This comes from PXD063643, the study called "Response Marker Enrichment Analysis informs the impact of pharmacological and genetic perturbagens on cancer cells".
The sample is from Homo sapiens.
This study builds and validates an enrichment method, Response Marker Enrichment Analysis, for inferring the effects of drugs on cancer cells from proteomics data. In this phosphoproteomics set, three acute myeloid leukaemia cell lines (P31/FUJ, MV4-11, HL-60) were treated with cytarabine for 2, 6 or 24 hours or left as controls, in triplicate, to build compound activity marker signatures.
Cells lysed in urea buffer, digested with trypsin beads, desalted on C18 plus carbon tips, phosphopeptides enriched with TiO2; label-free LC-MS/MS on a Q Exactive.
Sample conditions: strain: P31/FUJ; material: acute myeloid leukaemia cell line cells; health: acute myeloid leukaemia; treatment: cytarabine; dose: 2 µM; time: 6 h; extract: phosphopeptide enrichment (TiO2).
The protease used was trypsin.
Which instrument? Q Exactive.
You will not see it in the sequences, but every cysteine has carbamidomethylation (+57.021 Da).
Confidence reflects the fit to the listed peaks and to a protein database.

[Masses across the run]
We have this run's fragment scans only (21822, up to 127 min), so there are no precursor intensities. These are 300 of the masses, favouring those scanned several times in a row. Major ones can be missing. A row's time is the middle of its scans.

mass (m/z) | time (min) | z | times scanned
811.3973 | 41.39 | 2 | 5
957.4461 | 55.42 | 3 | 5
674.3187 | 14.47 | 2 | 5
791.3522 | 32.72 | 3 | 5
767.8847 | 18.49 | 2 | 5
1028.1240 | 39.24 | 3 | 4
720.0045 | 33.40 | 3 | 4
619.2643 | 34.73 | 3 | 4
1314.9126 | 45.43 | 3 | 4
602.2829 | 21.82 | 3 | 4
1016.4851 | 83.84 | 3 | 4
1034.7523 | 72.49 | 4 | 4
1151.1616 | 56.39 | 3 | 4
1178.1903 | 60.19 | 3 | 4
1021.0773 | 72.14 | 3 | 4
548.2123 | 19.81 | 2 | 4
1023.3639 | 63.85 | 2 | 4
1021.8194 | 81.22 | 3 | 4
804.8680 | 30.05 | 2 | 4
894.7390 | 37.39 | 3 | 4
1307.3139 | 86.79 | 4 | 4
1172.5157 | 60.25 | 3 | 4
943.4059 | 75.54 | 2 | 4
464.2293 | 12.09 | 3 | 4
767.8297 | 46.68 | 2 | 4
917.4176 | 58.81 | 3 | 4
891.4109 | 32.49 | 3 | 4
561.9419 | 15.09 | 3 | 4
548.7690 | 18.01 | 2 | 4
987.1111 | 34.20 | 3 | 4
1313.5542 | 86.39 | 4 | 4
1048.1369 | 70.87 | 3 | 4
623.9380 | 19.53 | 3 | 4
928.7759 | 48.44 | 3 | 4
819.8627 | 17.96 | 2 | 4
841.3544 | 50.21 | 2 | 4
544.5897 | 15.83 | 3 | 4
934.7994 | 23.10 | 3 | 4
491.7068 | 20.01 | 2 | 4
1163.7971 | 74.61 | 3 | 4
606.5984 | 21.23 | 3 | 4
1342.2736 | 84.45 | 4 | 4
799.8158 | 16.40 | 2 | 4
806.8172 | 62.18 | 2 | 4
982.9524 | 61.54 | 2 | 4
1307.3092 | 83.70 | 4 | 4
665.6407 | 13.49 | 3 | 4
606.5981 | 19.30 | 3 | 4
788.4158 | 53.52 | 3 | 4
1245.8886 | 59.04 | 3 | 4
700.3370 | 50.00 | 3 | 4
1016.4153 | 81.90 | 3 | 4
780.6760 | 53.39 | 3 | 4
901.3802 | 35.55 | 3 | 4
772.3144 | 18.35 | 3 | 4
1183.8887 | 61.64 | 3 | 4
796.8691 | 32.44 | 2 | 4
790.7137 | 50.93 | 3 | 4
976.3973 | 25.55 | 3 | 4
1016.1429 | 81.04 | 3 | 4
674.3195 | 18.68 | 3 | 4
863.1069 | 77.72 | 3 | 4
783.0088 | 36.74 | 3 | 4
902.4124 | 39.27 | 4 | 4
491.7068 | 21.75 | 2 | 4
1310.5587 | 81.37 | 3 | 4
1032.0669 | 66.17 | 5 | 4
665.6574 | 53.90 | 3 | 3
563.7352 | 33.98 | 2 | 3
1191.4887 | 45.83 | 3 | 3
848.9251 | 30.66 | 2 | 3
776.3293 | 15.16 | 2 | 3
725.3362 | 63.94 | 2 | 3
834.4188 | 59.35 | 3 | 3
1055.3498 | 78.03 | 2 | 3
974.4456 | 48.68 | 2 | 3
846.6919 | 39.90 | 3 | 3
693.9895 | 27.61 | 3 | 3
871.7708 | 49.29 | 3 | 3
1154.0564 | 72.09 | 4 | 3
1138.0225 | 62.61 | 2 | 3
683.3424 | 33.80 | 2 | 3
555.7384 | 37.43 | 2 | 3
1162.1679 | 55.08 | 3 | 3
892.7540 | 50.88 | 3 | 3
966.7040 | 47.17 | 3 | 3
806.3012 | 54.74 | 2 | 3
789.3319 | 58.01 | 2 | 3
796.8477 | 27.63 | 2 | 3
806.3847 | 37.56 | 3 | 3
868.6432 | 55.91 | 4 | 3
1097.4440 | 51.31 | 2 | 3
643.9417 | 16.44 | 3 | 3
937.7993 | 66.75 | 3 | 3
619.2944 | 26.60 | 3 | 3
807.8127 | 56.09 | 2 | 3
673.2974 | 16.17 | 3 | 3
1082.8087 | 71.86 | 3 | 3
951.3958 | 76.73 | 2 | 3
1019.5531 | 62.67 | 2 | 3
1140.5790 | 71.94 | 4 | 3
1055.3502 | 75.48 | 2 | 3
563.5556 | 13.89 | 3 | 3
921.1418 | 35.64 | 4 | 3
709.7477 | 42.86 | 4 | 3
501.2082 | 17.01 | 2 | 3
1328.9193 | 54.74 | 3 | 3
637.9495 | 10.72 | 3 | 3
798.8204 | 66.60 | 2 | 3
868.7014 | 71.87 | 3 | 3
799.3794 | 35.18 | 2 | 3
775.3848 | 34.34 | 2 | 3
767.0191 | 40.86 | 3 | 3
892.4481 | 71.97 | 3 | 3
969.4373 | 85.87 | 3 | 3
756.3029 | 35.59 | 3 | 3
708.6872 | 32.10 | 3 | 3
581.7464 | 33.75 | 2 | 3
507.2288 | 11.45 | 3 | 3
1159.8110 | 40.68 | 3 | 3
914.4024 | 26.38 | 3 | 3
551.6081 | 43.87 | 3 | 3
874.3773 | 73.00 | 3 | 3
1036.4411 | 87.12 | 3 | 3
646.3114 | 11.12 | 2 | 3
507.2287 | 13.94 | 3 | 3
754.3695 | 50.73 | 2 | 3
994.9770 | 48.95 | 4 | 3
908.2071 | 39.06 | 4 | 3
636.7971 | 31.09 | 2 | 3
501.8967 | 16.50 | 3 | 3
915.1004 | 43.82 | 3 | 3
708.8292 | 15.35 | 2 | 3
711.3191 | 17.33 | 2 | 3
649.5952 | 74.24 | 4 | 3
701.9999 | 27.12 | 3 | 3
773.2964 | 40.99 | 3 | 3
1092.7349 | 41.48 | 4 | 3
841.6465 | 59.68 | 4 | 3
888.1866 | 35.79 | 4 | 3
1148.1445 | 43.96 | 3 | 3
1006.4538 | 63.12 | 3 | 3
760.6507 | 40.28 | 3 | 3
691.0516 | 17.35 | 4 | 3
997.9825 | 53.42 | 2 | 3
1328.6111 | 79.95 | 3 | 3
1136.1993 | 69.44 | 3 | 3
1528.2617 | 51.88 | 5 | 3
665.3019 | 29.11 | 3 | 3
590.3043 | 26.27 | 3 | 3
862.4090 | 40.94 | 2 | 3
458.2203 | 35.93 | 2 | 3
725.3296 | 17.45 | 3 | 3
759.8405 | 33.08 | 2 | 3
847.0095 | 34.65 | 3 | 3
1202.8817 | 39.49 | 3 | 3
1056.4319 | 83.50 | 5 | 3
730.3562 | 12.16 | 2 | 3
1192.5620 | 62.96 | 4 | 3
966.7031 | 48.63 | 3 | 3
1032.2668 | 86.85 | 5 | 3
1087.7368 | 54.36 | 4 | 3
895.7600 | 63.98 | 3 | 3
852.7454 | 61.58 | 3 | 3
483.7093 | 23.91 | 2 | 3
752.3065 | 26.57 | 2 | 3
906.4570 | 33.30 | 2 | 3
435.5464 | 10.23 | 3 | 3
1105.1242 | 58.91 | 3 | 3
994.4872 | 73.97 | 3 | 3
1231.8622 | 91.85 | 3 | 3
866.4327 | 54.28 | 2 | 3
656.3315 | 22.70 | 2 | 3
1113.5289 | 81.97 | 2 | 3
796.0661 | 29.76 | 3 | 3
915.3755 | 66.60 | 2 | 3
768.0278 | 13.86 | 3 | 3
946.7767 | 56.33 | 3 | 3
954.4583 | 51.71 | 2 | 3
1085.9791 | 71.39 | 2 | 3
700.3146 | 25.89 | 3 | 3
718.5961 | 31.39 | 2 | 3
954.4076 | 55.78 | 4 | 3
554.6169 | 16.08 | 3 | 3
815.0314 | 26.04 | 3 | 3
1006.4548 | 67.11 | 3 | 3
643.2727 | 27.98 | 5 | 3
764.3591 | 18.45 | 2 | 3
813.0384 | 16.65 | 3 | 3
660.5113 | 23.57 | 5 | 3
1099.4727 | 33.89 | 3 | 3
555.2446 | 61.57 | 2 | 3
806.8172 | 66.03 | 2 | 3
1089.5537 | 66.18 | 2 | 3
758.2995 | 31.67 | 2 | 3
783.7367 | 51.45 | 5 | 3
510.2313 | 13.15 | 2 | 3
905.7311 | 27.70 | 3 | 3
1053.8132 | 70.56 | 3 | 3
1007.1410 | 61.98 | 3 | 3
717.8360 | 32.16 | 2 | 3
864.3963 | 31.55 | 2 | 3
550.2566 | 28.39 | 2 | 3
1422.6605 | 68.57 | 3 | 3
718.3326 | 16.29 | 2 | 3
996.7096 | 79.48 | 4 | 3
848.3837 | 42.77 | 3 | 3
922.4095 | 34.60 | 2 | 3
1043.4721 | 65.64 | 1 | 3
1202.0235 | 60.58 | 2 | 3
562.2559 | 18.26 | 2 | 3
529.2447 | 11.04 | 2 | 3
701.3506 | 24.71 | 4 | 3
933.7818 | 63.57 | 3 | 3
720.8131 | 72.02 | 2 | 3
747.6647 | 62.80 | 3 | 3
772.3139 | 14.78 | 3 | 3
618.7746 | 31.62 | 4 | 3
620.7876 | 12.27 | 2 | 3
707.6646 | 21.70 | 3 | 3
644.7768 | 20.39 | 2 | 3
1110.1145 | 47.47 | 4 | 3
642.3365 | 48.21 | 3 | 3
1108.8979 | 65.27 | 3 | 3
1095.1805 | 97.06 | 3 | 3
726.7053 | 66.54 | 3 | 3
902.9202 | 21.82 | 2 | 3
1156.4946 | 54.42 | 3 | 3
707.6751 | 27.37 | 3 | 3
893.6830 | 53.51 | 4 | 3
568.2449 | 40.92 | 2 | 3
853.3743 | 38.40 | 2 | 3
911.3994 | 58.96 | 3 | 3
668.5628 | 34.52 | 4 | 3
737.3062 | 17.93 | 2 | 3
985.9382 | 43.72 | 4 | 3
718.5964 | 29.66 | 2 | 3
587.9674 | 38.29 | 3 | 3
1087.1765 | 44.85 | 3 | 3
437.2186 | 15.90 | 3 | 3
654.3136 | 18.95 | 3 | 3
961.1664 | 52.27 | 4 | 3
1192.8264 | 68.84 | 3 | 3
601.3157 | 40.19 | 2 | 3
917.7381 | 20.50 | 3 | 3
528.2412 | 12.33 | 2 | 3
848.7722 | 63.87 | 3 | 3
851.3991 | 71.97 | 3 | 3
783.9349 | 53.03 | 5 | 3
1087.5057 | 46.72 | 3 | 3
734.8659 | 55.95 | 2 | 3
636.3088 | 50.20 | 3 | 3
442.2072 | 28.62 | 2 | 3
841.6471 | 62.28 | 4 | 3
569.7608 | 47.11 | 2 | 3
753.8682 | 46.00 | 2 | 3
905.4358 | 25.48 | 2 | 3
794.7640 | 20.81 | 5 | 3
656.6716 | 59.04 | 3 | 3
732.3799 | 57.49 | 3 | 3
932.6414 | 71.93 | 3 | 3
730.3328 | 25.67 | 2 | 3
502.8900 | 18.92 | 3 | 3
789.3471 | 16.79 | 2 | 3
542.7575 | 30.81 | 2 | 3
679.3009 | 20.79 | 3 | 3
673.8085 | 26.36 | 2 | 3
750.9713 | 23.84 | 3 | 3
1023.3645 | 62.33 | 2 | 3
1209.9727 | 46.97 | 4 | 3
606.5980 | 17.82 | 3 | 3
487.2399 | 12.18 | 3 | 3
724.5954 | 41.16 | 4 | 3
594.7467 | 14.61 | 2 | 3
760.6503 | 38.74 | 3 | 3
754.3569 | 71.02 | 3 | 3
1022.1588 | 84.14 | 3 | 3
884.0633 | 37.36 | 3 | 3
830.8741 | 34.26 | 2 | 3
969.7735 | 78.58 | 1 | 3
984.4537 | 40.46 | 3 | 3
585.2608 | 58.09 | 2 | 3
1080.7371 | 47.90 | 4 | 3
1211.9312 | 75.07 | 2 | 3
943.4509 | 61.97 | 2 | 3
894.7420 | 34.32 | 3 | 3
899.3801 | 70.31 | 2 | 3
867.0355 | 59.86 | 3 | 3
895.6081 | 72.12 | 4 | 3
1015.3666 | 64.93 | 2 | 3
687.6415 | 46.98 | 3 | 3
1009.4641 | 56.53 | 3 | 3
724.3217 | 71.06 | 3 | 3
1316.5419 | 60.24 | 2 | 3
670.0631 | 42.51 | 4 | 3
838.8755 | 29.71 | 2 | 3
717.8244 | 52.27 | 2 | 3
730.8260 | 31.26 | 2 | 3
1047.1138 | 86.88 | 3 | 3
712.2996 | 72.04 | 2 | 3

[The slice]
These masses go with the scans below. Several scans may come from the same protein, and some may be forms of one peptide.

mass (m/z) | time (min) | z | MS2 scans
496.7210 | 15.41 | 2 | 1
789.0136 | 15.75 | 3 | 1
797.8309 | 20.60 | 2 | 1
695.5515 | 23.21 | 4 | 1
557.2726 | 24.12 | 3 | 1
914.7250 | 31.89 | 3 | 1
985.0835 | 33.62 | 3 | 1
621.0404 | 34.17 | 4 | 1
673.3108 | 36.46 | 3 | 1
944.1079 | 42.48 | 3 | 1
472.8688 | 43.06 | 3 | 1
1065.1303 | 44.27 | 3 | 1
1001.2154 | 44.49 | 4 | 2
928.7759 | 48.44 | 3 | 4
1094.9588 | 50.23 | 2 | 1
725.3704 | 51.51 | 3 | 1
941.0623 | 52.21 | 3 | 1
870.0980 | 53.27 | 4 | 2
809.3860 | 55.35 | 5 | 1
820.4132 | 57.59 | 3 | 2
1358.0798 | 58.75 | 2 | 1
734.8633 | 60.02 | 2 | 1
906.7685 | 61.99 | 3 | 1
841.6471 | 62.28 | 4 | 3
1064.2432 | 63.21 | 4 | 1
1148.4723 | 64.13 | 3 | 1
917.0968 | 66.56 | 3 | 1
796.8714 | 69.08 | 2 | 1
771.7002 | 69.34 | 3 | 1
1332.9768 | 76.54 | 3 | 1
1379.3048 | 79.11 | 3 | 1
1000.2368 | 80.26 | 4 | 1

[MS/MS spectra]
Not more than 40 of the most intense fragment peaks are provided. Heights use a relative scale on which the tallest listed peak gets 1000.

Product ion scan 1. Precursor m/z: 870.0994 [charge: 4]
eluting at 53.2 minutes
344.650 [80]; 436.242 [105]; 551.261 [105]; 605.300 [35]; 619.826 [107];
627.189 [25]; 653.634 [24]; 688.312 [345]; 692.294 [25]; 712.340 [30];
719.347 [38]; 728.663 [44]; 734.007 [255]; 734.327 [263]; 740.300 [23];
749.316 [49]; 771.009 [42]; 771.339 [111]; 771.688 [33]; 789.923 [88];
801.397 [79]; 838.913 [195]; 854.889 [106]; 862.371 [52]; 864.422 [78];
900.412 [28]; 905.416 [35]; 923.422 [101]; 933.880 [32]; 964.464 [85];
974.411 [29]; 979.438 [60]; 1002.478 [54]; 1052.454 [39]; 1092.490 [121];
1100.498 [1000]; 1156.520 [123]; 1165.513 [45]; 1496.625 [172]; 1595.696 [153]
Interpretation: GYDS(+79.97)EDDTWEPEQHLVNCEEYIHDFNR (prob. 35%); alternatively GY(+79.97)DSEDDTWEPEQHLVNCEEYIHDFNR (prob. 30%); alternatively GYDSEDDT(+79.97)WEPEQHLVNCEEYIHDFNR (prob. 20%)
Same sequence; the site is what is uncertain.
From: Chromodomain Y-like protein (CDYL, Q9Y232)
Peak labels, assuming the first:
1100.498 → y17^2
688.312 → y5
734.007 → y17^3
1496.625 → y11
1595.696 → y12
1156.520 → y18-NH3^2
854.889 → y13^2
551.261 → y4
923.422 → y14^2
964.464 → y7
801.397 → y6
740.300 → y11-NH3^2

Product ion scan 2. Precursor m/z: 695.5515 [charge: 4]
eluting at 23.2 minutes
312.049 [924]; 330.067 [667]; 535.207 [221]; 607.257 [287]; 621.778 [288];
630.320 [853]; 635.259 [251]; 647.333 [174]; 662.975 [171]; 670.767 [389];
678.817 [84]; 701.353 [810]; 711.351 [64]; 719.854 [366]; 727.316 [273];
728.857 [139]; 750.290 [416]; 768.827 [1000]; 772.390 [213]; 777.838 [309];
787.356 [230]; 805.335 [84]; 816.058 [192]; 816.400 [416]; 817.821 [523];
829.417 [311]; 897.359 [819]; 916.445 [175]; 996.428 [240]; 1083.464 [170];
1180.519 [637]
Interpretation: S(+79.97)RS(+79.97)HTSEGAHLDITPNSGAAGNSAGPK (prob. 20%); alternatively S(+79.97)RSHTS(+79.97)EGAHLDITPNSGAAGNSAGPK (prob. 20%); alternatively SRS(+79.97)HTS(+79.97)EGAHLDITPNSGAAGNSAGPK (prob. 15%); alternatively SRSHT(+79.97)S(+79.97)EGAHLDITPNSGAAGNSAGPK (prob. 10%)
Same sequence; the site is what is uncertain.
From: Protein NDRG1 (NDRG1, Q92597), if the peptide is right
Peak labels, assuming the first:
630.320 → y7
701.353 → y8
817.821 → b14-H2O^2
670.767 → b12-H3PO4^2
719.854 → y16-H2O^2
829.417 → y10
777.838 → b14-H3PO4^2
727.316 → b13-H3PO4^2
772.390 → y9
916.445 → y11
728.857 → y16^2

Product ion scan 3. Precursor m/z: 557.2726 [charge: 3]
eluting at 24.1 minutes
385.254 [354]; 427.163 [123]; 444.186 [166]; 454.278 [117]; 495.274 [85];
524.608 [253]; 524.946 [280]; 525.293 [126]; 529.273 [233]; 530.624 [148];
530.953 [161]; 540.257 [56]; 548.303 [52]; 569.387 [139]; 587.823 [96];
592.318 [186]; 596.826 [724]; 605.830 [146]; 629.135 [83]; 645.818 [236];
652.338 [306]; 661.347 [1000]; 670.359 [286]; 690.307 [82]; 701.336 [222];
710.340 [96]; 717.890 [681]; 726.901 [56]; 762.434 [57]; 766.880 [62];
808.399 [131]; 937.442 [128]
Interpretation: HIEPELAGRDS(+79.97)PIR (prob. 90%)
From: Vacuolar fusion protein CCZ1 homolog (CCZ1, P86791)
Peak labels:
661.347 → y12-H3PO4^2
596.826 → y11-H3PO4^2
717.890 → y13-H3PO4^2
385.254 → y3
524.946 → p-H3PO4^3 iso1
524.608 → p-H3PO4^3
645.818 → y11^2
701.336 → y12-H2O^2
454.278 → y4-H3PO4
710.340 → y12^2
766.880 → y13^2
548.303 → y10-H3PO4^2

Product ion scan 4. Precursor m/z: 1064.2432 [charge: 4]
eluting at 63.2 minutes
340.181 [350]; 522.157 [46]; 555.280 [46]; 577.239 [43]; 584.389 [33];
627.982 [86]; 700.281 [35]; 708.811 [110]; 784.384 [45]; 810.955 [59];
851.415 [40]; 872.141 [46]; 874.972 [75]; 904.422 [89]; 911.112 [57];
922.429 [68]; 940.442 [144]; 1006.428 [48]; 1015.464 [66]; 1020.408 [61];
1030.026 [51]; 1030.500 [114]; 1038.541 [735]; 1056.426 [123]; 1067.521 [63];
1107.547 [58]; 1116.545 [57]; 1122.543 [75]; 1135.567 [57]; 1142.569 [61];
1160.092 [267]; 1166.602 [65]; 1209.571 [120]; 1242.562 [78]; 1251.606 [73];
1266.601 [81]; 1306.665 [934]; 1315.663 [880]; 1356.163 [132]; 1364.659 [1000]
Interpretation: SSS(+79.97)PTSSLTQPIEMPTLSSS(+79.97)PTEERPTVGPGQQDNPLLK (prob. 15%); alternatively SSS(+79.97)PTSSLTQPIEMPTLS(+79.97)SSPTEERPTVGPGQQDNPLLK (prob. 5%); alternatively SSS(+79.97)PTSSLTQPIEMPTLSS(+79.97)SPTEERPTVGPGQQDNPLLK (prob. 5%)
Same sequence; the site is what is uncertain.
From: Lysine-specific demethylase 3B (KDM3B, Q7LBC6), if the peptide is right
Peak labels, assuming the first:
1364.659 → y25^2
1315.663 → y25-H3PO4^2
1038.541 → y19^2
1160.092 → y22-H3PO4^2
1356.163 → y25-NH3^2
1056.426 → b10
874.972 → y16^2
1166.602 → y11
1116.545 → y21-H3PO4^2
1030.026 → y19-NH3^2
522.157 → b5-H2O

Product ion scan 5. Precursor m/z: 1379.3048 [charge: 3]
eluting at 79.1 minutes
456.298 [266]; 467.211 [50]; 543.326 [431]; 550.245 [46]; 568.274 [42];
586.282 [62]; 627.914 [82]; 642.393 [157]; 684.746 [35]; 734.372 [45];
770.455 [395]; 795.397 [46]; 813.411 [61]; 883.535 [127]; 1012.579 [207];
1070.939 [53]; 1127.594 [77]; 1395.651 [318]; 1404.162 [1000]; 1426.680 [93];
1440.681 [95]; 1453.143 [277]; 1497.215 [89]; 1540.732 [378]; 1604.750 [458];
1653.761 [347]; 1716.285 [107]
Interpretation: AGSSSLTQVTDLAPSLHDLDNIFDNS(+79.97)DDDELGAVSPALR (prob. 85%)
From: Mediator of RNA polymerase II transcription subunit 13-like (MED13L, Q71F56)
Peak labels:
1404.162 → y26-H3PO4^2
543.326 → y5
770.455 → y8
1540.732 → y15-H3PO4
1453.143 → y26^2
456.298 → y4
1012.579 → y10
642.393 → y6
883.535 → y9
1426.680 → y14-H3PO4
1127.594 → y11
586.282 → b7-H2O
813.411 → b9-H2O

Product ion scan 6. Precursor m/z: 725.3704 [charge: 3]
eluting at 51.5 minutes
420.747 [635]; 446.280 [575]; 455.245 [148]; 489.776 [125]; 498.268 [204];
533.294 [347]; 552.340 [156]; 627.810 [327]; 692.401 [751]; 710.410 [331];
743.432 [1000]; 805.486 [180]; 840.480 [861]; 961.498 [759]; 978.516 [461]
Interpretation: PLVLEGTIEQSS(+79.97)PPLSPTTK (prob. 65%); alternatively PLVLEGTIEQS(+79.97)SPPLSPTTK (prob. 25%)
Same sequence; the site is what is uncertain.
From: Lymphocyte-specific protein 1 (LSP1, P33241)
Peak labels, assuming the first:
743.432 → y7
840.480 → y8
692.401 → b7-H2O
420.747 → y8^2
533.294 → y5
710.410 → b7
805.486 → b8-H2O
552.340 → b5

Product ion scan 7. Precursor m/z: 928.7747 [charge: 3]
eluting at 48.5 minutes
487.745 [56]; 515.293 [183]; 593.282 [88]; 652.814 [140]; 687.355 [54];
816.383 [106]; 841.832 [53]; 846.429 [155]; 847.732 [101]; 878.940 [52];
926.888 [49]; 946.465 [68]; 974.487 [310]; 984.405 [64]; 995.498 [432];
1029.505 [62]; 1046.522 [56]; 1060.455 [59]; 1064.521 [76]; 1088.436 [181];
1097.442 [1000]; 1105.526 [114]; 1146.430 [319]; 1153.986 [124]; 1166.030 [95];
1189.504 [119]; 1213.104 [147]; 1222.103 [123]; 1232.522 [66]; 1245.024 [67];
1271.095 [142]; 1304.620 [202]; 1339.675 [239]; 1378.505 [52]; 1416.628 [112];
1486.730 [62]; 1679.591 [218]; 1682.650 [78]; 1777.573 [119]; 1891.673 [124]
Interpretation: GSVPLSSS(+79.97)PPATHFPDETEITNPVPK (prob. 35%); alternatively GSVPLS(+79.97)SSPPATHFPDETEITNPVPK (prob. 15%); alternatively GSVPLSS(+79.97)SPPATHFPDETEITNPVPK (prob. 10%)
Same sequence; the site is what is uncertain.
From: DNA topoisomerase 2-alpha (TOP2A, P11388), if the peptide is right
Peak labels, assuming the first:
995.498 → y18^2
1339.675 → y12
1271.095 → b24^2
1222.103 → b24-H3PO4^2
847.732 → y23^3
1166.030 → y21^2
1486.730 → y13
1060.455 → b11

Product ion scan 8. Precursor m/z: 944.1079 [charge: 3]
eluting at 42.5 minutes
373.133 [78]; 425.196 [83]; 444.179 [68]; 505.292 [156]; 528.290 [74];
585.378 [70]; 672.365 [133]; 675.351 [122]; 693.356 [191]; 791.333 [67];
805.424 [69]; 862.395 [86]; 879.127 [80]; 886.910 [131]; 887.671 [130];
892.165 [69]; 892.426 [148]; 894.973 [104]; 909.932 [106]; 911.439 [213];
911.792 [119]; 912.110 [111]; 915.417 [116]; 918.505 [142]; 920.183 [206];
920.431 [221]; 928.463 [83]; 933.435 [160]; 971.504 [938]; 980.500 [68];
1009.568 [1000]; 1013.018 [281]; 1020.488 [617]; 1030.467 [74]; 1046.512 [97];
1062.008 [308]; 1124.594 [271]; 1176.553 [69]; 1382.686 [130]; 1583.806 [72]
Interpretation: (-17.03)-QDVVGKT(+79.97)PPSTTVGSHS(+79.97)PPETPVLTR (prob. 50%)
From: MYND-type zinc finger-containing chromatin reader ZMYND8 (ZMYND8, Q9ULU4), if the peptide is right
Peak labels:
1009.568 → y9
971.504 → y19-H3PO4^2
1020.488 → y19^2
1062.008 → y20-H3PO4^2
911.439 → p-H3PO4^3
693.356 → b7-H3PO4
505.292 → y9^2
862.395 → b17-H3PO4^2
425.196 → b4
585.378 → y5
1176.553 → y10
791.333 → b7

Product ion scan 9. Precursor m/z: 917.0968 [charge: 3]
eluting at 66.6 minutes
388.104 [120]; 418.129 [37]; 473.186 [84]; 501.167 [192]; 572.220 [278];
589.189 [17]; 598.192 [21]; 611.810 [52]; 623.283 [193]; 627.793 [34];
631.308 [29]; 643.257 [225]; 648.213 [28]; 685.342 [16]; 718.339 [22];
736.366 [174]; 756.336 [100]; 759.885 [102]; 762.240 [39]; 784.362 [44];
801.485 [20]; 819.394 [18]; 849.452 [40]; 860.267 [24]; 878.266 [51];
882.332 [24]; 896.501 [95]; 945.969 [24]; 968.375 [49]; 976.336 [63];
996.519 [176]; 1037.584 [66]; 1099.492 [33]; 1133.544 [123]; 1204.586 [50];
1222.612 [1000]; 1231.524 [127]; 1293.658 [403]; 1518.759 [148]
Interpretation: T(+79.97)PSYSISSTLNPQAPEFILGCTASK (prob. 55%); alternatively TPS(+79.97)YSISSTLNPQAPEFILGCTASK (prob. 20%); alternatively TPSYS(+79.97)ISSTLNPQAPEFILGCTASK (prob. 10%)
Same sequence; the site is what is uncertain.
From: Ubiquitin carboxyl-terminal hydrolase 10 (USP10, Q14694)
Peak labels, assuming the first:
1222.612 → y11
1293.658 → y12
623.283 → y6
996.519 → y9
736.366 → y7
1518.759 → y14
1231.524 → b11
1133.544 → b11-H3PO4
759.885 → y14^2
611.810 → y11^2
849.452 → y8
631.308 → b6-H3PO4
718.339 → b7-H3PO4
598.192 → b5-H2O

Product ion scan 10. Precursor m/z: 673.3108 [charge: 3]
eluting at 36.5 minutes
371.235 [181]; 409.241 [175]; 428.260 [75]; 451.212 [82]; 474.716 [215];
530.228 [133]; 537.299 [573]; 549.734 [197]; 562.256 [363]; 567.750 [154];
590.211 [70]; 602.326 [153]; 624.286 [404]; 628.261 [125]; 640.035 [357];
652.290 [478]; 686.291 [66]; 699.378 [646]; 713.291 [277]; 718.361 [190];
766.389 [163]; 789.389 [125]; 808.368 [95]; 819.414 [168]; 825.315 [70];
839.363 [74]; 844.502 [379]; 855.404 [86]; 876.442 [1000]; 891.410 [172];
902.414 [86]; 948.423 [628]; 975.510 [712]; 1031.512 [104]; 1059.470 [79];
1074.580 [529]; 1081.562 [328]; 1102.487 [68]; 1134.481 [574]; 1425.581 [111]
Interpretation: AMVSPFHS(+79.97)PPSTPSSPGVR (prob. 80%); alternatively AMVS(+79.97)PFHSPPSTPSSPGVR (prob. 5%)
Same sequence; the site is what is uncertain.
From: CapZ-interacting protein (RCSD1, Q6JBY9)
Peak labels, assuming the first:
699.378 → y7
1081.562 → y11
766.389 → y15-H3PO4^2
602.326 → y6
428.260 → y4

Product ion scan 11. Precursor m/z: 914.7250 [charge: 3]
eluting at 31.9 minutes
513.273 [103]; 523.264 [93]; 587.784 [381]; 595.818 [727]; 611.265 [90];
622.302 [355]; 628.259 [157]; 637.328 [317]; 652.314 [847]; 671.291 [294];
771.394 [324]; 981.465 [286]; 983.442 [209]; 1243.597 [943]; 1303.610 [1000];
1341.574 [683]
Interpretation: HIKEEPLS(+79.97)EEEPCTSTAIAS(+79.97)PEK (prob. 75%); alternatively HIKEEPLS(+79.97)EEEPCTS(+79.97)TAIASPEK (prob. 5%); alternatively HIKEEPLS(+79.97)EEEPCTST(+79.97)AIASPEK (prob. 5%)
Same sequence; the site is what is uncertain.
From: Nucleolar protein 58 (NOP58, Q9Y2X3)
Peak labels, assuming the first:
1303.610 → b11-H3PO4
1243.597 → y12-H3PO4
652.314 → b11-H3PO4^2
1341.574 → y12
587.784 → b10-H3PO4^2
622.302 → y12-H3PO4^2
637.328 → b5
671.291 → y12^2
983.442 → y9
628.259 → b10-NH3^2
513.273 → y5-H3PO4
523.264 → b9-H3PO4^2

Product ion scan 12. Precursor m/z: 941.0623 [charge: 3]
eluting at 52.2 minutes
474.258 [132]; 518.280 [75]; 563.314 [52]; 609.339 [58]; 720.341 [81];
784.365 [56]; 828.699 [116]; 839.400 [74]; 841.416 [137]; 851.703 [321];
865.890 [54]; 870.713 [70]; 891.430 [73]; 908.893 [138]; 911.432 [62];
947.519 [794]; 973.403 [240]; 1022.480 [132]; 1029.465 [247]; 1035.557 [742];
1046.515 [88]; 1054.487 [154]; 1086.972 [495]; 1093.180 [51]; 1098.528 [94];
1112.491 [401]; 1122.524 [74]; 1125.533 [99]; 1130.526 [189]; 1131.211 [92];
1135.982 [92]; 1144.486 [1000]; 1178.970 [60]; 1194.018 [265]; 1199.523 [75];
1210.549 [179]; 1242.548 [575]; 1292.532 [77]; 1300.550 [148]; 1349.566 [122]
Interpretation: LGS(+79.97)PVDNLEDM(+15.99)DRDDLTDDSVFTR (prob. 90%)
From: Zinc finger protein 318 (ZNF318, Q5VUA4)
Peak labels:
1144.486 → y19^2
1242.548 → y21^2
1086.972 → y18^2
1112.491 → y19-CH4SO^2
1194.018 → y20^2
973.403 → y16^2
1210.549 → y21-CH4SO^2
908.893 → y15^2
1022.480 → b10-H3PO4
828.699 → y21^3
1135.982 → y19-NH3^2
720.341 → y12^2
839.400 → y7
609.339 → y5

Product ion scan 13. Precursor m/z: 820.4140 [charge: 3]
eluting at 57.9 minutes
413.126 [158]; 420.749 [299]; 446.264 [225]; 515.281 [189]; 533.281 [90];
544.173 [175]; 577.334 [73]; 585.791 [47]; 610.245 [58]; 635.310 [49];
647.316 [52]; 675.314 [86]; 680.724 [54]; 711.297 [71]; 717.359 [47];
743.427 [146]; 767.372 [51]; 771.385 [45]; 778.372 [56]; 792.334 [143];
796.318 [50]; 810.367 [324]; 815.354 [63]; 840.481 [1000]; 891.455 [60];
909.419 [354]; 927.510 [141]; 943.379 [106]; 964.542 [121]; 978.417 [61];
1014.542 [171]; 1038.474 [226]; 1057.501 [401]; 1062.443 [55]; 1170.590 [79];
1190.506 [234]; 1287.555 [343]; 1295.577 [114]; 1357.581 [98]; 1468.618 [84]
Interpretation: TPS(+79.97)PLVLEGTIEQSSPPLSPTTK (prob. 45%); alternatively T(+79.97)PSPLVLEGTIEQSSPPLSPTTK (prob. 45%)
Same sequence; the site is what is uncertain.
From: Lymphocyte-specific protein 1 (LSP1, P33241)
Peak labels, assuming the first:
840.481 → y8
1057.501 → b10-H2O
420.749 → y8^2
446.264 → y4
515.281 → y5-H2O
1014.542 → y10
743.427 → y7
927.510 → y9
675.314 → b6
1170.590 → b11-H2O
577.334 → b6-H3PO4
647.316 → a6

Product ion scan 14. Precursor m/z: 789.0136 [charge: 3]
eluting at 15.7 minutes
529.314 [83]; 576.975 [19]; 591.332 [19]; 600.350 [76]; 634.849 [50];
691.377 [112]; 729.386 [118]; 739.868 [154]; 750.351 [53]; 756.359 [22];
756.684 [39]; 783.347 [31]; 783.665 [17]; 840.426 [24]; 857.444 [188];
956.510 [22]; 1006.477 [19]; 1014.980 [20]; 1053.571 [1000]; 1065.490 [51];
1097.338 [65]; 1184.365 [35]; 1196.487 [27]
Interpretation: HTS(+79.97)CSSAGNDSKPVQEAPSVAR (prob. 25%); alternatively HTSCS(+79.97)SAGNDSKPVQEAPSVAR (prob. 25%); alternatively HTSCSS(+79.97)AGNDSKPVQEAPSVAR (prob. 25%); alternatively HT(+79.97)SCSSAGNDSKPVQEAPSVAR (prob. 10%)
Same sequence; the site is what is uncertain.
From: Stromal interaction molecule 2 (STIM2, Q9P246)
Peak labels, assuming the first:
1053.571 → y10
857.444 → y8
729.386 → y7
529.314 → y5
600.350 → y6
1097.338 → b10
1065.490 → y21-H3PO4^2
634.849 → y12^2
1184.365 → b11
783.347 → p-NH3^3
840.426 → y8-NH3
956.510 → y9
756.359 → p-H3PO4^3
1014.980 → y20-H3PO4^2
591.332 → y11^2

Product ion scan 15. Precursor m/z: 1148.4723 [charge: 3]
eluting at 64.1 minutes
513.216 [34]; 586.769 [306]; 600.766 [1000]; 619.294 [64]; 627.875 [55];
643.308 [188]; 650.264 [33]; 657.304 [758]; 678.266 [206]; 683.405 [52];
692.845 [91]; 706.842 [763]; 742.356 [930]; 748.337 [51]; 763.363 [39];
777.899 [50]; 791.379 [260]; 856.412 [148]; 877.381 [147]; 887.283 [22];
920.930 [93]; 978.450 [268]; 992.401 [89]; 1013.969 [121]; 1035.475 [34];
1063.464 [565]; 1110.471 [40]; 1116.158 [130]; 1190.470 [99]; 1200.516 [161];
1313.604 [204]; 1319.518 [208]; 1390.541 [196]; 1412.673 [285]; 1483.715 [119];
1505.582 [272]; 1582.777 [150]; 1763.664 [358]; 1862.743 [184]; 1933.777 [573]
Interpretation: no reliable match

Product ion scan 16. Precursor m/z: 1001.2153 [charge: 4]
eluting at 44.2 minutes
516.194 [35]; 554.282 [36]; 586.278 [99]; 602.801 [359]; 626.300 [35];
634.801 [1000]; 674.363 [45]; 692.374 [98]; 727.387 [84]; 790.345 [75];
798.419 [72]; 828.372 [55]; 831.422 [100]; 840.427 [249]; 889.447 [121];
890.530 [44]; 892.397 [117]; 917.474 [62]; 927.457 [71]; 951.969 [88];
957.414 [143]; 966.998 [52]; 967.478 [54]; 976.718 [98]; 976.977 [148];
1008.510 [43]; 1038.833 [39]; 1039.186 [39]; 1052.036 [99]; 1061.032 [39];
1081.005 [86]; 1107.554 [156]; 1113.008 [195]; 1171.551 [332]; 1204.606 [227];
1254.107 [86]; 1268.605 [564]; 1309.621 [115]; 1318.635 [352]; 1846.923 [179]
Interpretation: NS(+79.97)PVTKT(+79.97)PPRDLPTIPGVTSPSSDEPPM(+15.99)EASQSHLR (prob. 65%); alternatively NS(+79.97)PVT(+79.97)KTPPRDLPTIPGVTSPSSDEPPM(+15.99)EASQSHLR (prob. 10%); alternatively NSPVT(+79.97)KT(+79.97)PPRDLPTIPGVTSPSSDEPPM(+15.99)EASQSHLR (prob. 5%); alternatively NS(+79.97)PVTKTPPRDLPT(+79.97)IPGVTSPSSDEPPM(+15.99)EASQSHLR (prob. 5%)
Same sequence; the site is what is uncertain.
From: Eukaryotic translation initiation factor 4E-binding protein 1 (EIF4EBP1, Q13541)
Peak labels, assuming the first:
634.801 → y11^2
1268.605 → y11
1318.635 → b25-H3PO4^2
1171.551 → y10
840.427 → b15-H3PO4^2
1204.606 → y11-CH4SO
1113.008 → y21^2
1107.554 → y10-CH4SO
976.977 → p-H3PO4^4 iso1
892.397 → y16^2
586.278 → y10^2
976.718 → p-H3PO4^4
1081.005 → y21-CH4SO^2
1254.107 → b24-H3PO4^2
727.387 → y6
790.345 → b7-H3PO4
798.419 → y7
927.457 → y8
917.474 → b17-H3PO4^2
966.998 → b18-H3PO4^2
1038.833 → y29^3
1061.032 → b20-H3PO4^2
554.282 → y10-CH4SO^2
516.194 → internal-PSSDE
626.300 → y11-NH3^2

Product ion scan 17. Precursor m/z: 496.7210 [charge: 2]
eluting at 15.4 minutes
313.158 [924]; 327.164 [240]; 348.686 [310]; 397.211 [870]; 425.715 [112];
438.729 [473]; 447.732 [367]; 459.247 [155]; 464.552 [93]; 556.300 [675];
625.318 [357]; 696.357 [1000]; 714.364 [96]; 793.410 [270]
Interpretation: TPAS(+79.97)PHFR (prob. 99%)
From: Isoform PML-5 of Protein PML (PML, P29590-2)
Peak labels:
696.357 → y6-H3PO4
313.158 → y5-H3PO4^2
397.211 → y7-H3PO4^2
556.300 → y4
447.732 → p-H3PO4^2
625.318 → y5-H3PO4
348.686 → y6-H3PO4^2
793.410 → y7-H3PO4
459.247 → y3

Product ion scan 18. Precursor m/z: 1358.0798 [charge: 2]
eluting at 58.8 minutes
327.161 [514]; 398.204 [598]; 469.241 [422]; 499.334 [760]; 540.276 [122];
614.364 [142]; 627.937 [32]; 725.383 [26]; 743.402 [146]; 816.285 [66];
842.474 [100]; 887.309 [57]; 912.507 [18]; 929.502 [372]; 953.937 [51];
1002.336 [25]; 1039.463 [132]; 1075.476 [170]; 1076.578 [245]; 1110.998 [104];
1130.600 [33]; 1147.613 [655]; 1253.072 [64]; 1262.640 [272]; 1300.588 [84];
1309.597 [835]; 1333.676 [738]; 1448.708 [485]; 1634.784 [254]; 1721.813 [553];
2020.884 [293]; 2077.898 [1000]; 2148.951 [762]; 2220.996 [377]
Interpretation: (+42.01)-AAAAAAAGDS(+79.97)DSWDADAFSVEDPVRK (prob. 98%)
From: Eukaryotic translation initiation factor 3 subunit J (EIF3J, O75822)
Peak labels:
2077.898 → y19-H3PO4
2148.951 → y20-H3PO4
499.334 → y4
1333.676 → y12
1147.613 → y10
398.204 → b5
1721.813 → y15
1448.708 → y13
469.241 → b6
929.502 → y8
2020.884 → y18-H3PO4
1262.640 → y11
1634.784 → y14
1076.578 → y9
743.402 → y6
614.364 → y5
1039.463 → y19-H3PO4^2
540.276 → b7
842.474 → y7

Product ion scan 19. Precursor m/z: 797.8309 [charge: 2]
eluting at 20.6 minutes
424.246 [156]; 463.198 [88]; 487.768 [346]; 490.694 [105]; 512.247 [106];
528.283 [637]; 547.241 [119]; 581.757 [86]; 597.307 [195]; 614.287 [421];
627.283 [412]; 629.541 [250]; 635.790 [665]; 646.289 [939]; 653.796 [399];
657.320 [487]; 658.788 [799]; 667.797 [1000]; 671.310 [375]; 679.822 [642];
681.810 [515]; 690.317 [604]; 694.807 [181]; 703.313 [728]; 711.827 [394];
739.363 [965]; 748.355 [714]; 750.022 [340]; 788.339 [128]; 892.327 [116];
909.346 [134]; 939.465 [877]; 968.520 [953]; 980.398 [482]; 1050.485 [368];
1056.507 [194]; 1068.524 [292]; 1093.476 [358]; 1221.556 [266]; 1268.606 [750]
Interpretation: unidentified

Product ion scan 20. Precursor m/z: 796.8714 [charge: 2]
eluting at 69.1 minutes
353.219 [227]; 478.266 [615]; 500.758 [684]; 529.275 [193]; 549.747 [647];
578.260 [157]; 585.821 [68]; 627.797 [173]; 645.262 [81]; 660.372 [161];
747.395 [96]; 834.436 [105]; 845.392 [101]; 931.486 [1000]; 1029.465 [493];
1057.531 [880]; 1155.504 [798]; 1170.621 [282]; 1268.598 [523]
Interpretation: LLLGS(+79.97)PSSLS(+79.97)PFSK (prob. 98%)
From: BCL11 transcription factor A (BCL11A, Q9H165)
Peak labels:
931.486 → y9-H3PO4
1155.504 → y11-H3PO4
549.747 → y10-H3PO4^2
478.266 → y4
1268.598 → y12-H3PO4
1029.465 → y9
660.372 → y6-H3PO4
578.260 → y11-H3PO4^2
834.436 → y8-H3PO4
845.392 → y7
747.395 → y7-H3PO4
645.262 → y5

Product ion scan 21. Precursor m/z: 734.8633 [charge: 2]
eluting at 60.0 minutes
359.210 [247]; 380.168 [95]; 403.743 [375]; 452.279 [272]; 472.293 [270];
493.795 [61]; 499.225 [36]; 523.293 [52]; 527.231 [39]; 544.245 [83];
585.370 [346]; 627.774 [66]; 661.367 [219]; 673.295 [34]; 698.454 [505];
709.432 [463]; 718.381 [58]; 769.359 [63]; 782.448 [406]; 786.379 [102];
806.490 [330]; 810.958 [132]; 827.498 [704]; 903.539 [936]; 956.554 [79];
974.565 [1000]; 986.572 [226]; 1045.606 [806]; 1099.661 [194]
Interpretation: AS(+79.97)GQAFELILSPR (prob. 99%)
From: Stathmin (STMN1, P16949)
Peak labels:
974.565 → y8
1045.606 → y9
827.498 → y7
698.454 → y6
585.370 → y5
472.293 → y4
786.379 → b8-H3PO4
544.245 → b6-H3PO4
956.554 → y8-H2O
673.295 → b7-H3PO4

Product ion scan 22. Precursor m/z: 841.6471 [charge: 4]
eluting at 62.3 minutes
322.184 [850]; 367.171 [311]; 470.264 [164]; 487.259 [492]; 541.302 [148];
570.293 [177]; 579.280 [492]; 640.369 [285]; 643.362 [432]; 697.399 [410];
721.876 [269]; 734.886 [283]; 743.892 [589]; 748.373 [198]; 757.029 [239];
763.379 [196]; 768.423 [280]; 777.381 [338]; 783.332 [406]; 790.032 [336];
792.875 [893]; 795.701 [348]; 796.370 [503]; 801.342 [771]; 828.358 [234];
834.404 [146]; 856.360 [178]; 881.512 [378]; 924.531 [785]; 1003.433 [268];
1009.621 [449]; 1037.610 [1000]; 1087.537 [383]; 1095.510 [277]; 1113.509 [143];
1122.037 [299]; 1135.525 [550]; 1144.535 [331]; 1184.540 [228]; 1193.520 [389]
Interpretation: RVVLGDGVQLPPGDYSTT(+79.97)PGGTLFSTT(+79.97)PGGTR (prob. 35%); alternatively RVVLGDGVQLPPGDYS(+79.97)TTPGGTLFSTT(+79.97)PGGTR (prob. 15%); alternatively RVVLGDGVQLPPGDYSTTPGGT(+79.97)LFSTT(+79.97)PGGTR (prob. 10%); alternatively RVVLGDGVQLPPGDYST(+79.97)TPGGTLFSTT(+79.97)PGGTR (prob. 10%)
Same sequence; the site is what is uncertain.
From: Eukaryotic translation initiation factor 4E-binding protein 1 (EIF4EBP1, Q13541), if the peptide is right
Peak labels, assuming the first:
1037.610 → b10
924.531 → b9
487.259 → y5
1009.621 → a10
697.399 → b7
640.369 → b6
1003.433 → y9
856.360 → y8
570.293 → y6-H3PO4

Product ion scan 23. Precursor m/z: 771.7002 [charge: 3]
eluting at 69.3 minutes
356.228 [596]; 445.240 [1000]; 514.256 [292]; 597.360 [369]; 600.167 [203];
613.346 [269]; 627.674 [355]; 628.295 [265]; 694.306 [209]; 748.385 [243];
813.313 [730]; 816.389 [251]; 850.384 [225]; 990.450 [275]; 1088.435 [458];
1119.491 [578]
Interpretation: ELLVSALQELESSTSNS(+79.97)PSNK (prob. 90%)
From: Conserved oligomeric Golgi complex subunit 1 (COG1, Q8WTW3)
Peak labels:
445.240 → y4
813.313 → y7
1119.491 → y11-H3PO4
1088.435 → y10
514.256 → y5-H3PO4
990.450 → y10-H3PO4
613.346 → b6
628.295 → y6-H3PO4
816.389 → y8-H3PO4

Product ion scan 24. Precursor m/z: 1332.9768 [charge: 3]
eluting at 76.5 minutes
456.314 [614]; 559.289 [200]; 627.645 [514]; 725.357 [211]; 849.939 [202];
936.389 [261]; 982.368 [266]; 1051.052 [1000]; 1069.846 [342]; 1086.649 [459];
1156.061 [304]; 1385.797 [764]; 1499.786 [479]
Interpretation: ILLPS(+79.97)FQDSEDDDDILPNM(+15.99)DKNPTTPSSVIFPLVK (prob. 30%); alternatively ILLPSFQDS(+79.97)EDDDDILPNM(+15.99)DKNPTTPSSVIFPLVK (prob. 30%)
Same sequence; the site is what is uncertain.
From: Mis18-binding protein 1 (MIS18BP1, Q6P0N0), if the peptide is right
Peak labels, assuming the first:
1051.052 → y19^2
1385.797 → y13
456.314 → y4
1086.649 → y10

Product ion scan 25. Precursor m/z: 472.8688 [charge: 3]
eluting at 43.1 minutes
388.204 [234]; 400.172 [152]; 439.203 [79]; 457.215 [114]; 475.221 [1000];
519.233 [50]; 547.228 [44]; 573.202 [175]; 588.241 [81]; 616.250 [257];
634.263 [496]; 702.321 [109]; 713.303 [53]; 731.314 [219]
Interpretation: SFHFDPLSSGS(+79.97)R (prob. 35%); alternatively SFHFDPLSS(+79.97)GSR (prob. 25%); alternatively SFHFDPLS(+79.97)SGSR (prob. 25%)
Same sequence; the site is what is uncertain.
From: Palmitoyltransferase ZDHHC5 (ZDHHC5, Q9C0B5)
Peak labels, assuming the first:
475.221 → y5-H3PO4
634.263 → b5
616.250 → b5-H2O
731.314 → b6
573.202 → y5
457.215 → b8-H2O^2
713.303 → b6-H2O
519.233 → b4
547.228 → internal-FHFD

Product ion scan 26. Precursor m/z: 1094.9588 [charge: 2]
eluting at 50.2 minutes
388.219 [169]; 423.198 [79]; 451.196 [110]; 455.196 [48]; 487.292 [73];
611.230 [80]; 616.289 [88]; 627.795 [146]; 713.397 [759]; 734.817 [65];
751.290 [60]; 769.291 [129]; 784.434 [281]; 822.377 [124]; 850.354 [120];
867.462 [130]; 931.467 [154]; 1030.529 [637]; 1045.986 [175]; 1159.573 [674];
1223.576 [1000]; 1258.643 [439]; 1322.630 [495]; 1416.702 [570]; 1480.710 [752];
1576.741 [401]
Interpretation: AYS(+79.97)FCGTVEYM(+15.99)APEVVNR (prob. 90%)
From: Ribosomal protein S6 kinase alpha-3 (RPS6KA3, P51812) (or a close relative)
Peak labels:
1223.576 → y10
713.397 → y6
1480.710 → y13
1159.573 → y10-CH4SO
1030.529 → y9-CH4SO
1322.630 → y11
1258.643 → y11-CH4SO
1576.741 → y14-CH4SO
784.434 → y7
1045.986 → p-H3PO4^2
931.467 → y8
867.462 → y8-CH4SO
769.291 → b7-H3PO4
451.196 → b4-H3PO4
611.230 → b5-H3PO4
487.292 → y4

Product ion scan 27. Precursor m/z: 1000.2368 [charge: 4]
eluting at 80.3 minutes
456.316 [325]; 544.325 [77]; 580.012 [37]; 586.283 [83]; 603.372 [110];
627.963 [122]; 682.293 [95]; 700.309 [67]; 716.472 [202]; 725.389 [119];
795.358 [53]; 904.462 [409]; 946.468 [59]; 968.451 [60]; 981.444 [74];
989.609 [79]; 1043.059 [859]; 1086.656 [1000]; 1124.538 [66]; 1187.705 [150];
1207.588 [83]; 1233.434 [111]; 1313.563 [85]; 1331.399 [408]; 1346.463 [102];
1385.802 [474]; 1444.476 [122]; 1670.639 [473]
Interpretation: ILLPS(+79.97)FQDSEDDDDILPNM(+15.99)DKNPTTPSSVIFPLVK with an M+1 precursor (prob. 30%); alternatively ILLPSFQDS(+79.97)EDDDDILPNM(+15.99)DKNPTTPSSVIFPLVK with an M+1 precursor (prob. 25%)
Same sequence; the site is what is uncertain.
From: Mis18-binding protein 1 (MIS18BP1, Q6P0N0), if the peptide is right
Peak labels, assuming the first:
1086.656 → y10
1385.802 → y13
1670.639 → b14
456.316 → y4
716.472 → y6
1187.705 → y11
989.609 → y9

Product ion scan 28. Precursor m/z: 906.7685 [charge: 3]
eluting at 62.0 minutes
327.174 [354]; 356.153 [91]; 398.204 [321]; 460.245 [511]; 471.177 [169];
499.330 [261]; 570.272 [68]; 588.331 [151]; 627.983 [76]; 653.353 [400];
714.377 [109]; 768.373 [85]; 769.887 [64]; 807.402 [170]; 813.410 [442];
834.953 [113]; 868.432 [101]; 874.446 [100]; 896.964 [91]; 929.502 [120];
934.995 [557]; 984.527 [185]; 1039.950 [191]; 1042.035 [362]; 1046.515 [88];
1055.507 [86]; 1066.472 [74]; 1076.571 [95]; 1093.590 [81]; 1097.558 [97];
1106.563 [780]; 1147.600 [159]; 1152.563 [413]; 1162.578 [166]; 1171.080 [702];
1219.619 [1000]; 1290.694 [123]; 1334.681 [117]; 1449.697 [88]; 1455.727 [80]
Interpretation: S(+79.97)LPEEDVAEIQHAEEFLIKPESK (prob. 99%)
From: H/ACA ribonucleoprotein complex subunit DKC1 (DKC1, O60832)
Peak labels:
1219.619 → y21^2
1106.563 → y19^2
1171.080 → y20^2
934.995 → y16^2
460.245 → y4
813.410 → y21^3
1042.035 → y18^2
984.527 → y17^2
1162.578 → y20-NH3^2
588.331 → y5
1290.694 → y11
834.953 → y14^2
714.377 → y12^2
1097.558 → y19-H2O^2
769.887 → y13-NH3^2

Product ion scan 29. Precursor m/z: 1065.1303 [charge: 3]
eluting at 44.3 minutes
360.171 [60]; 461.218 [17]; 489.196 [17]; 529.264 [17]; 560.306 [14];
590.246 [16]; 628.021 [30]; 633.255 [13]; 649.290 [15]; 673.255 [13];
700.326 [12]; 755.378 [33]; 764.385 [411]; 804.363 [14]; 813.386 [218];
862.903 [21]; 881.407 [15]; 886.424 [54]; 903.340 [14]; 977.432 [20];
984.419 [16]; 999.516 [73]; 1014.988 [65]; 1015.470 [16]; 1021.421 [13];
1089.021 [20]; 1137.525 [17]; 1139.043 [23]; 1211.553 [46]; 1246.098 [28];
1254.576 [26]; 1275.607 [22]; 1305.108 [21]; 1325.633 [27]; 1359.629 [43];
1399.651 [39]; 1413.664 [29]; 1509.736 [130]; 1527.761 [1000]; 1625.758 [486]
Interpretation: MDIETNDTFSDEAVPESSKIS(+79.97)QENEIGK (prob. 85%)
From: Nibrin (NBN, O60934)
Peak labels:
1527.761 → y14-H3PO4
1625.758 → y14
764.385 → y14-H3PO4^2
813.386 → y14^2
999.516 → y9-H3PO4
1014.988 → y19-H3PO4^2
886.424 → y8-H3PO4
1399.651 → y12
1139.043 → y21-H3PO4^2
862.903 → y15^2
489.196 → b4
529.264 → internal-PESSK
1137.525 → y20^2
984.419 → y8
590.246 → b5
903.340 → b8-NH3
804.363 → y14-H2O^2
560.306 → y5
700.326 → y12^2

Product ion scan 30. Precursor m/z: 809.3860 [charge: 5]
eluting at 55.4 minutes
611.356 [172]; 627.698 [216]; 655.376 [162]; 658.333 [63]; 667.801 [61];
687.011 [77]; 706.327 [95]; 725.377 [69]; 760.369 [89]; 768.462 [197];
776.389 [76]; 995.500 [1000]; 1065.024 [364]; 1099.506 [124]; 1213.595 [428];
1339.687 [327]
Interpretation: SVVSDLEADDVKGSVPLSSS(+79.97)PPATHFPDETEITNPVPK with an M+1 precursor (prob. 25%); alternatively SVVSDLEADDVKGS(+79.97)VPLSSSPPATHFPDETEITNPVPK with an M+1 precursor (prob. 10%); alternatively SVVSDLEADDVKGSVPLS(+79.97)SSPPATHFPDETEITNPVPK with an M+1 precursor (prob. 10%); alternatively SVVS(+79.97)DLEADDVKGSVPLSSSPPATHFPDETEITNPVPK with an M+1 precursor (prob. 5%)
Same sequence; the site is what is uncertain.
From: DNA topoisomerase 2-alpha (TOP2A, P11388), if the peptide is right
Peak labels, assuming the first:
995.500 → y18^2
1339.687 → y12
768.462 → y7
655.376 → y6
658.333 → b13^2

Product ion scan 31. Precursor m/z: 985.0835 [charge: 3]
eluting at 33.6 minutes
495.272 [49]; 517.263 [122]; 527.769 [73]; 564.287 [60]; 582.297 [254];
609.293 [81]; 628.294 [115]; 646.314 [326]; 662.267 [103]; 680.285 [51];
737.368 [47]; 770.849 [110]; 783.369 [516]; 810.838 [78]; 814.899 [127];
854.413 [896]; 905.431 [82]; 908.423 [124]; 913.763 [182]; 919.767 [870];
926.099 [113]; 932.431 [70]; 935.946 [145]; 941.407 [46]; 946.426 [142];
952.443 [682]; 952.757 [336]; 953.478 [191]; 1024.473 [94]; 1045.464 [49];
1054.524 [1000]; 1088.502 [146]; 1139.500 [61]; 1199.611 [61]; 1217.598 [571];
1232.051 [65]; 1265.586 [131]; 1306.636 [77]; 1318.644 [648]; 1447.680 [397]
Interpretation: RAPSTS(+79.97)PS(+79.97)FEGTQETYTVAHEENVR (prob. 50%); alternatively RAPS(+79.97)TSPS(+79.97)FEGTQETYTVAHEENVR (prob. 15%); alternatively RAPSTS(+79.97)PSFEGT(+79.97)QETYTVAHEENVR (prob. 15%); alternatively RAPS(+79.97)TSPSFEGT(+79.97)QETYTVAHEENVR (prob. 5%)
Same sequence; the site is what is uncertain.
From: MAPK regulated corepressor interacting protein 2 (MCRIP2, Q9BUT9), if the peptide is right
Peak labels, assuming the first:
1054.524 → y9
854.413 → y7
952.443 → p-H3PO4^3
1318.644 → y11
1217.598 → y10
783.369 → y6
1447.680 → y12
646.314 → y5
582.297 → b6-H3PO4
953.478 → y8
1088.502 → y19-H3PO4^2
517.263 → y4
628.294 → y5-H2O
662.267 → b6-H2O
609.293 → y10^2
527.769 → y9^2
680.285 → b6
495.272 → b5-H2O

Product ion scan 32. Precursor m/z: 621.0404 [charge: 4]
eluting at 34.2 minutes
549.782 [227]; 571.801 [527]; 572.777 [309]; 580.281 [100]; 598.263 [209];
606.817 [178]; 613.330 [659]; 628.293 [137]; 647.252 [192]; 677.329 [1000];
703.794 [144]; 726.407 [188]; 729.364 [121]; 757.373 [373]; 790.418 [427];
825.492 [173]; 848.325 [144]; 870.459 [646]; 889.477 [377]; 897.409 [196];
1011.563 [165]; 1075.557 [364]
Interpretation: LSSESHHGGS(+79.97)PIHWVLPAGM(+15.99)SAK (prob. 55%); alternatively LS(+79.97)SESHHGGSPIHWVLPAGM(+15.99)SAK (prob. 15%); alternatively LSSES(+79.97)HHGGSPIHWVLPAGM(+15.99)SAK (prob. 10%); alternatively LSS(+79.97)ESHHGGSPIHWVLPAGM(+15.99)SAK (prob. 10%)
Same sequence; the site is what is uncertain.
From: YTH domain-containing protein 1 (YTHDC1, Q96MU7)
Peak labels, assuming the first:
677.329 → y7
613.330 → y7-CH4SO
790.418 → y8
889.477 → y9
1075.557 → y10
606.817 → y11^2
1011.563 → y10-CH4SO
703.794 → b13^2
580.281 → y6

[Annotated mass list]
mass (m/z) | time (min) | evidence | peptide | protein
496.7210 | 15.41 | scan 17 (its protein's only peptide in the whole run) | TPAS(+79.97)PHFR | PML (rests on one peptide)
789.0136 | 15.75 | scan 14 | HTS(+79.97)CSSAGNDSKPVQEAPSVAR (site uncertain) | STIM2
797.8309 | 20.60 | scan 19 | unknown | -
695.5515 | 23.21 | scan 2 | S(+79.97)RS(+79.97)HTSEGAHLDITPNSGAAGNSAGPK (only a guess) | NDRG1, if the peptide is right
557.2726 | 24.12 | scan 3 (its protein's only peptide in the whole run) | HIEPELAGRDS(+79.97)PIR | CCZ1 (rests on one peptide)
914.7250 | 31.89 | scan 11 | HIKEEPLS(+79.97)EEEPCTSTAIAS(+79.97)PEK (site uncertain) | NOP58
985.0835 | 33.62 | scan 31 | RAPSTS(+79.97)PS(+79.97)FEGTQETYTVAHEENVR (only a guess) | MCRIP2, if the peptide is right
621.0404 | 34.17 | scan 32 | LSSESHHGGS(+79.97)PIHWVLPAGM(+15.99)SAK (site uncertain) | YTHDC1
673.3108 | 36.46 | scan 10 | AMVSPFHS(+79.97)PPSTPSSPGVR (site uncertain) | RCSD1
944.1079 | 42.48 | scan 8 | (-17.03)-QDVVGKT(+79.97)PPSTTVGSHS(+79.97)PPETPVLTR (uncertain) | ZMYND8, if the peptide is right
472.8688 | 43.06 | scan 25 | SFHFDPLSSGS(+79.97)R (site uncertain) | ZDHHC5
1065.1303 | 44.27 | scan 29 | MDIETNDTFSDEAVPESSKIS(+79.97)QENEIGK | NBN
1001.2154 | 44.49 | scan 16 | NS(+79.97)PVTKT(+79.97)PPRDLPTIPGVTSPSSDEPPM(+15.99)EASQSHLR (site uncertain) | EIF4EBP1
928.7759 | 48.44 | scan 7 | GSVPLSSS(+79.97)PPATHFPDETEITNPVPK (only a guess) | TOP2A, if the peptide is right
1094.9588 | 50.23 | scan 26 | AYS(+79.97)FCGTVEYM(+15.99)APEVVNR | RPS6KA3 (or a close relative)
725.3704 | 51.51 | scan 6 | PLVLEGTIEQSS(+79.97)PPLSPTTK (site uncertain) | LSP1
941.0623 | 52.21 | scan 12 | LGS(+79.97)PVDNLEDM(+15.99)DRDDLTDDSVFTR | ZNF318
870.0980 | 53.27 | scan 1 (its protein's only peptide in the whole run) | GYDS(+79.97)EDDTWEPEQHLVNCEEYIHDFNR (site uncertain) | CDYL (rests on one peptide)
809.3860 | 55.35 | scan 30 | SVVSDLEADDVKGSVPLSSS(+79.97)PPATHFPDETEITNPVPK with an M+1 precursor (only a guess) | TOP2A, if the peptide is right
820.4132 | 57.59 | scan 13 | TPS(+79.97)PLVLEGTIEQSSPPLSPTTK (site uncertain) | LSP1
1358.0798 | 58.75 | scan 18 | (+42.01)-AAAAAAAGDS(+79.97)DSWDADAFSVEDPVRK | EIF3J
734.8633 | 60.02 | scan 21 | AS(+79.97)GQAFELILSPR | STMN1
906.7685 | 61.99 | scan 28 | S(+79.97)LPEEDVAEIQHAEEFLIKPESK | DKC1
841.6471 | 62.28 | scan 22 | RVVLGDGVQLPPGDYSTT(+79.97)PGGTLFSTT(+79.97)PGGTR (only a guess) | EIF4EBP1, if the peptide is right
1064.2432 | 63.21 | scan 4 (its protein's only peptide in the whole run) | SSS(+79.97)PTSSLTQPIEMPTLSSS(+79.97)PTEERPTVGPGQQDNPLLK (only a guess) | KDM3B, if the peptide is right (rests on one peptide)
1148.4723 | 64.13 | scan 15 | unknown | -
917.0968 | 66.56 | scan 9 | T(+79.97)PSYSISSTLNPQAPEFILGCTASK (site uncertain) | USP10
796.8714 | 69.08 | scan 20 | LLLGS(+79.97)PSSLS(+79.97)PFSK | BCL11A
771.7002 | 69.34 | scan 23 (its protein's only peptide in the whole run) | ELLVSALQELESSTSNS(+79.97)PSNK | COG1 (rests on one peptide)
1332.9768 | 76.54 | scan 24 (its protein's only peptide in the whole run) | ILLPS(+79.97)FQDSEDDDDILPNM(+15.99)DKNPTTPSSVIFPLVK (only a guess) | MIS18BP1, if the peptide is right (rests on one peptide)
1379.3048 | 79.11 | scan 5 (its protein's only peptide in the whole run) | AGSSSLTQVTDLAPSLHDLDNIFDNS(+79.97)DDDELGAVSPALR | MED13L (rests on one peptide)
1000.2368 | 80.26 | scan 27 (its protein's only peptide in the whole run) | ILLPS(+79.97)FQDSEDDDDILPNM(+15.99)DKNPTTPSSVIFPLVK with an M+1 precursor (only a guess) | MIS18BP1, if the peptide is right (rests on one peptide)

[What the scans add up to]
- Scans 6 and 13: 2 peptides of Lymphocyte-specific protein 1 (LSP1, P33241). These scans cover residues 175-197 of its 339 residues.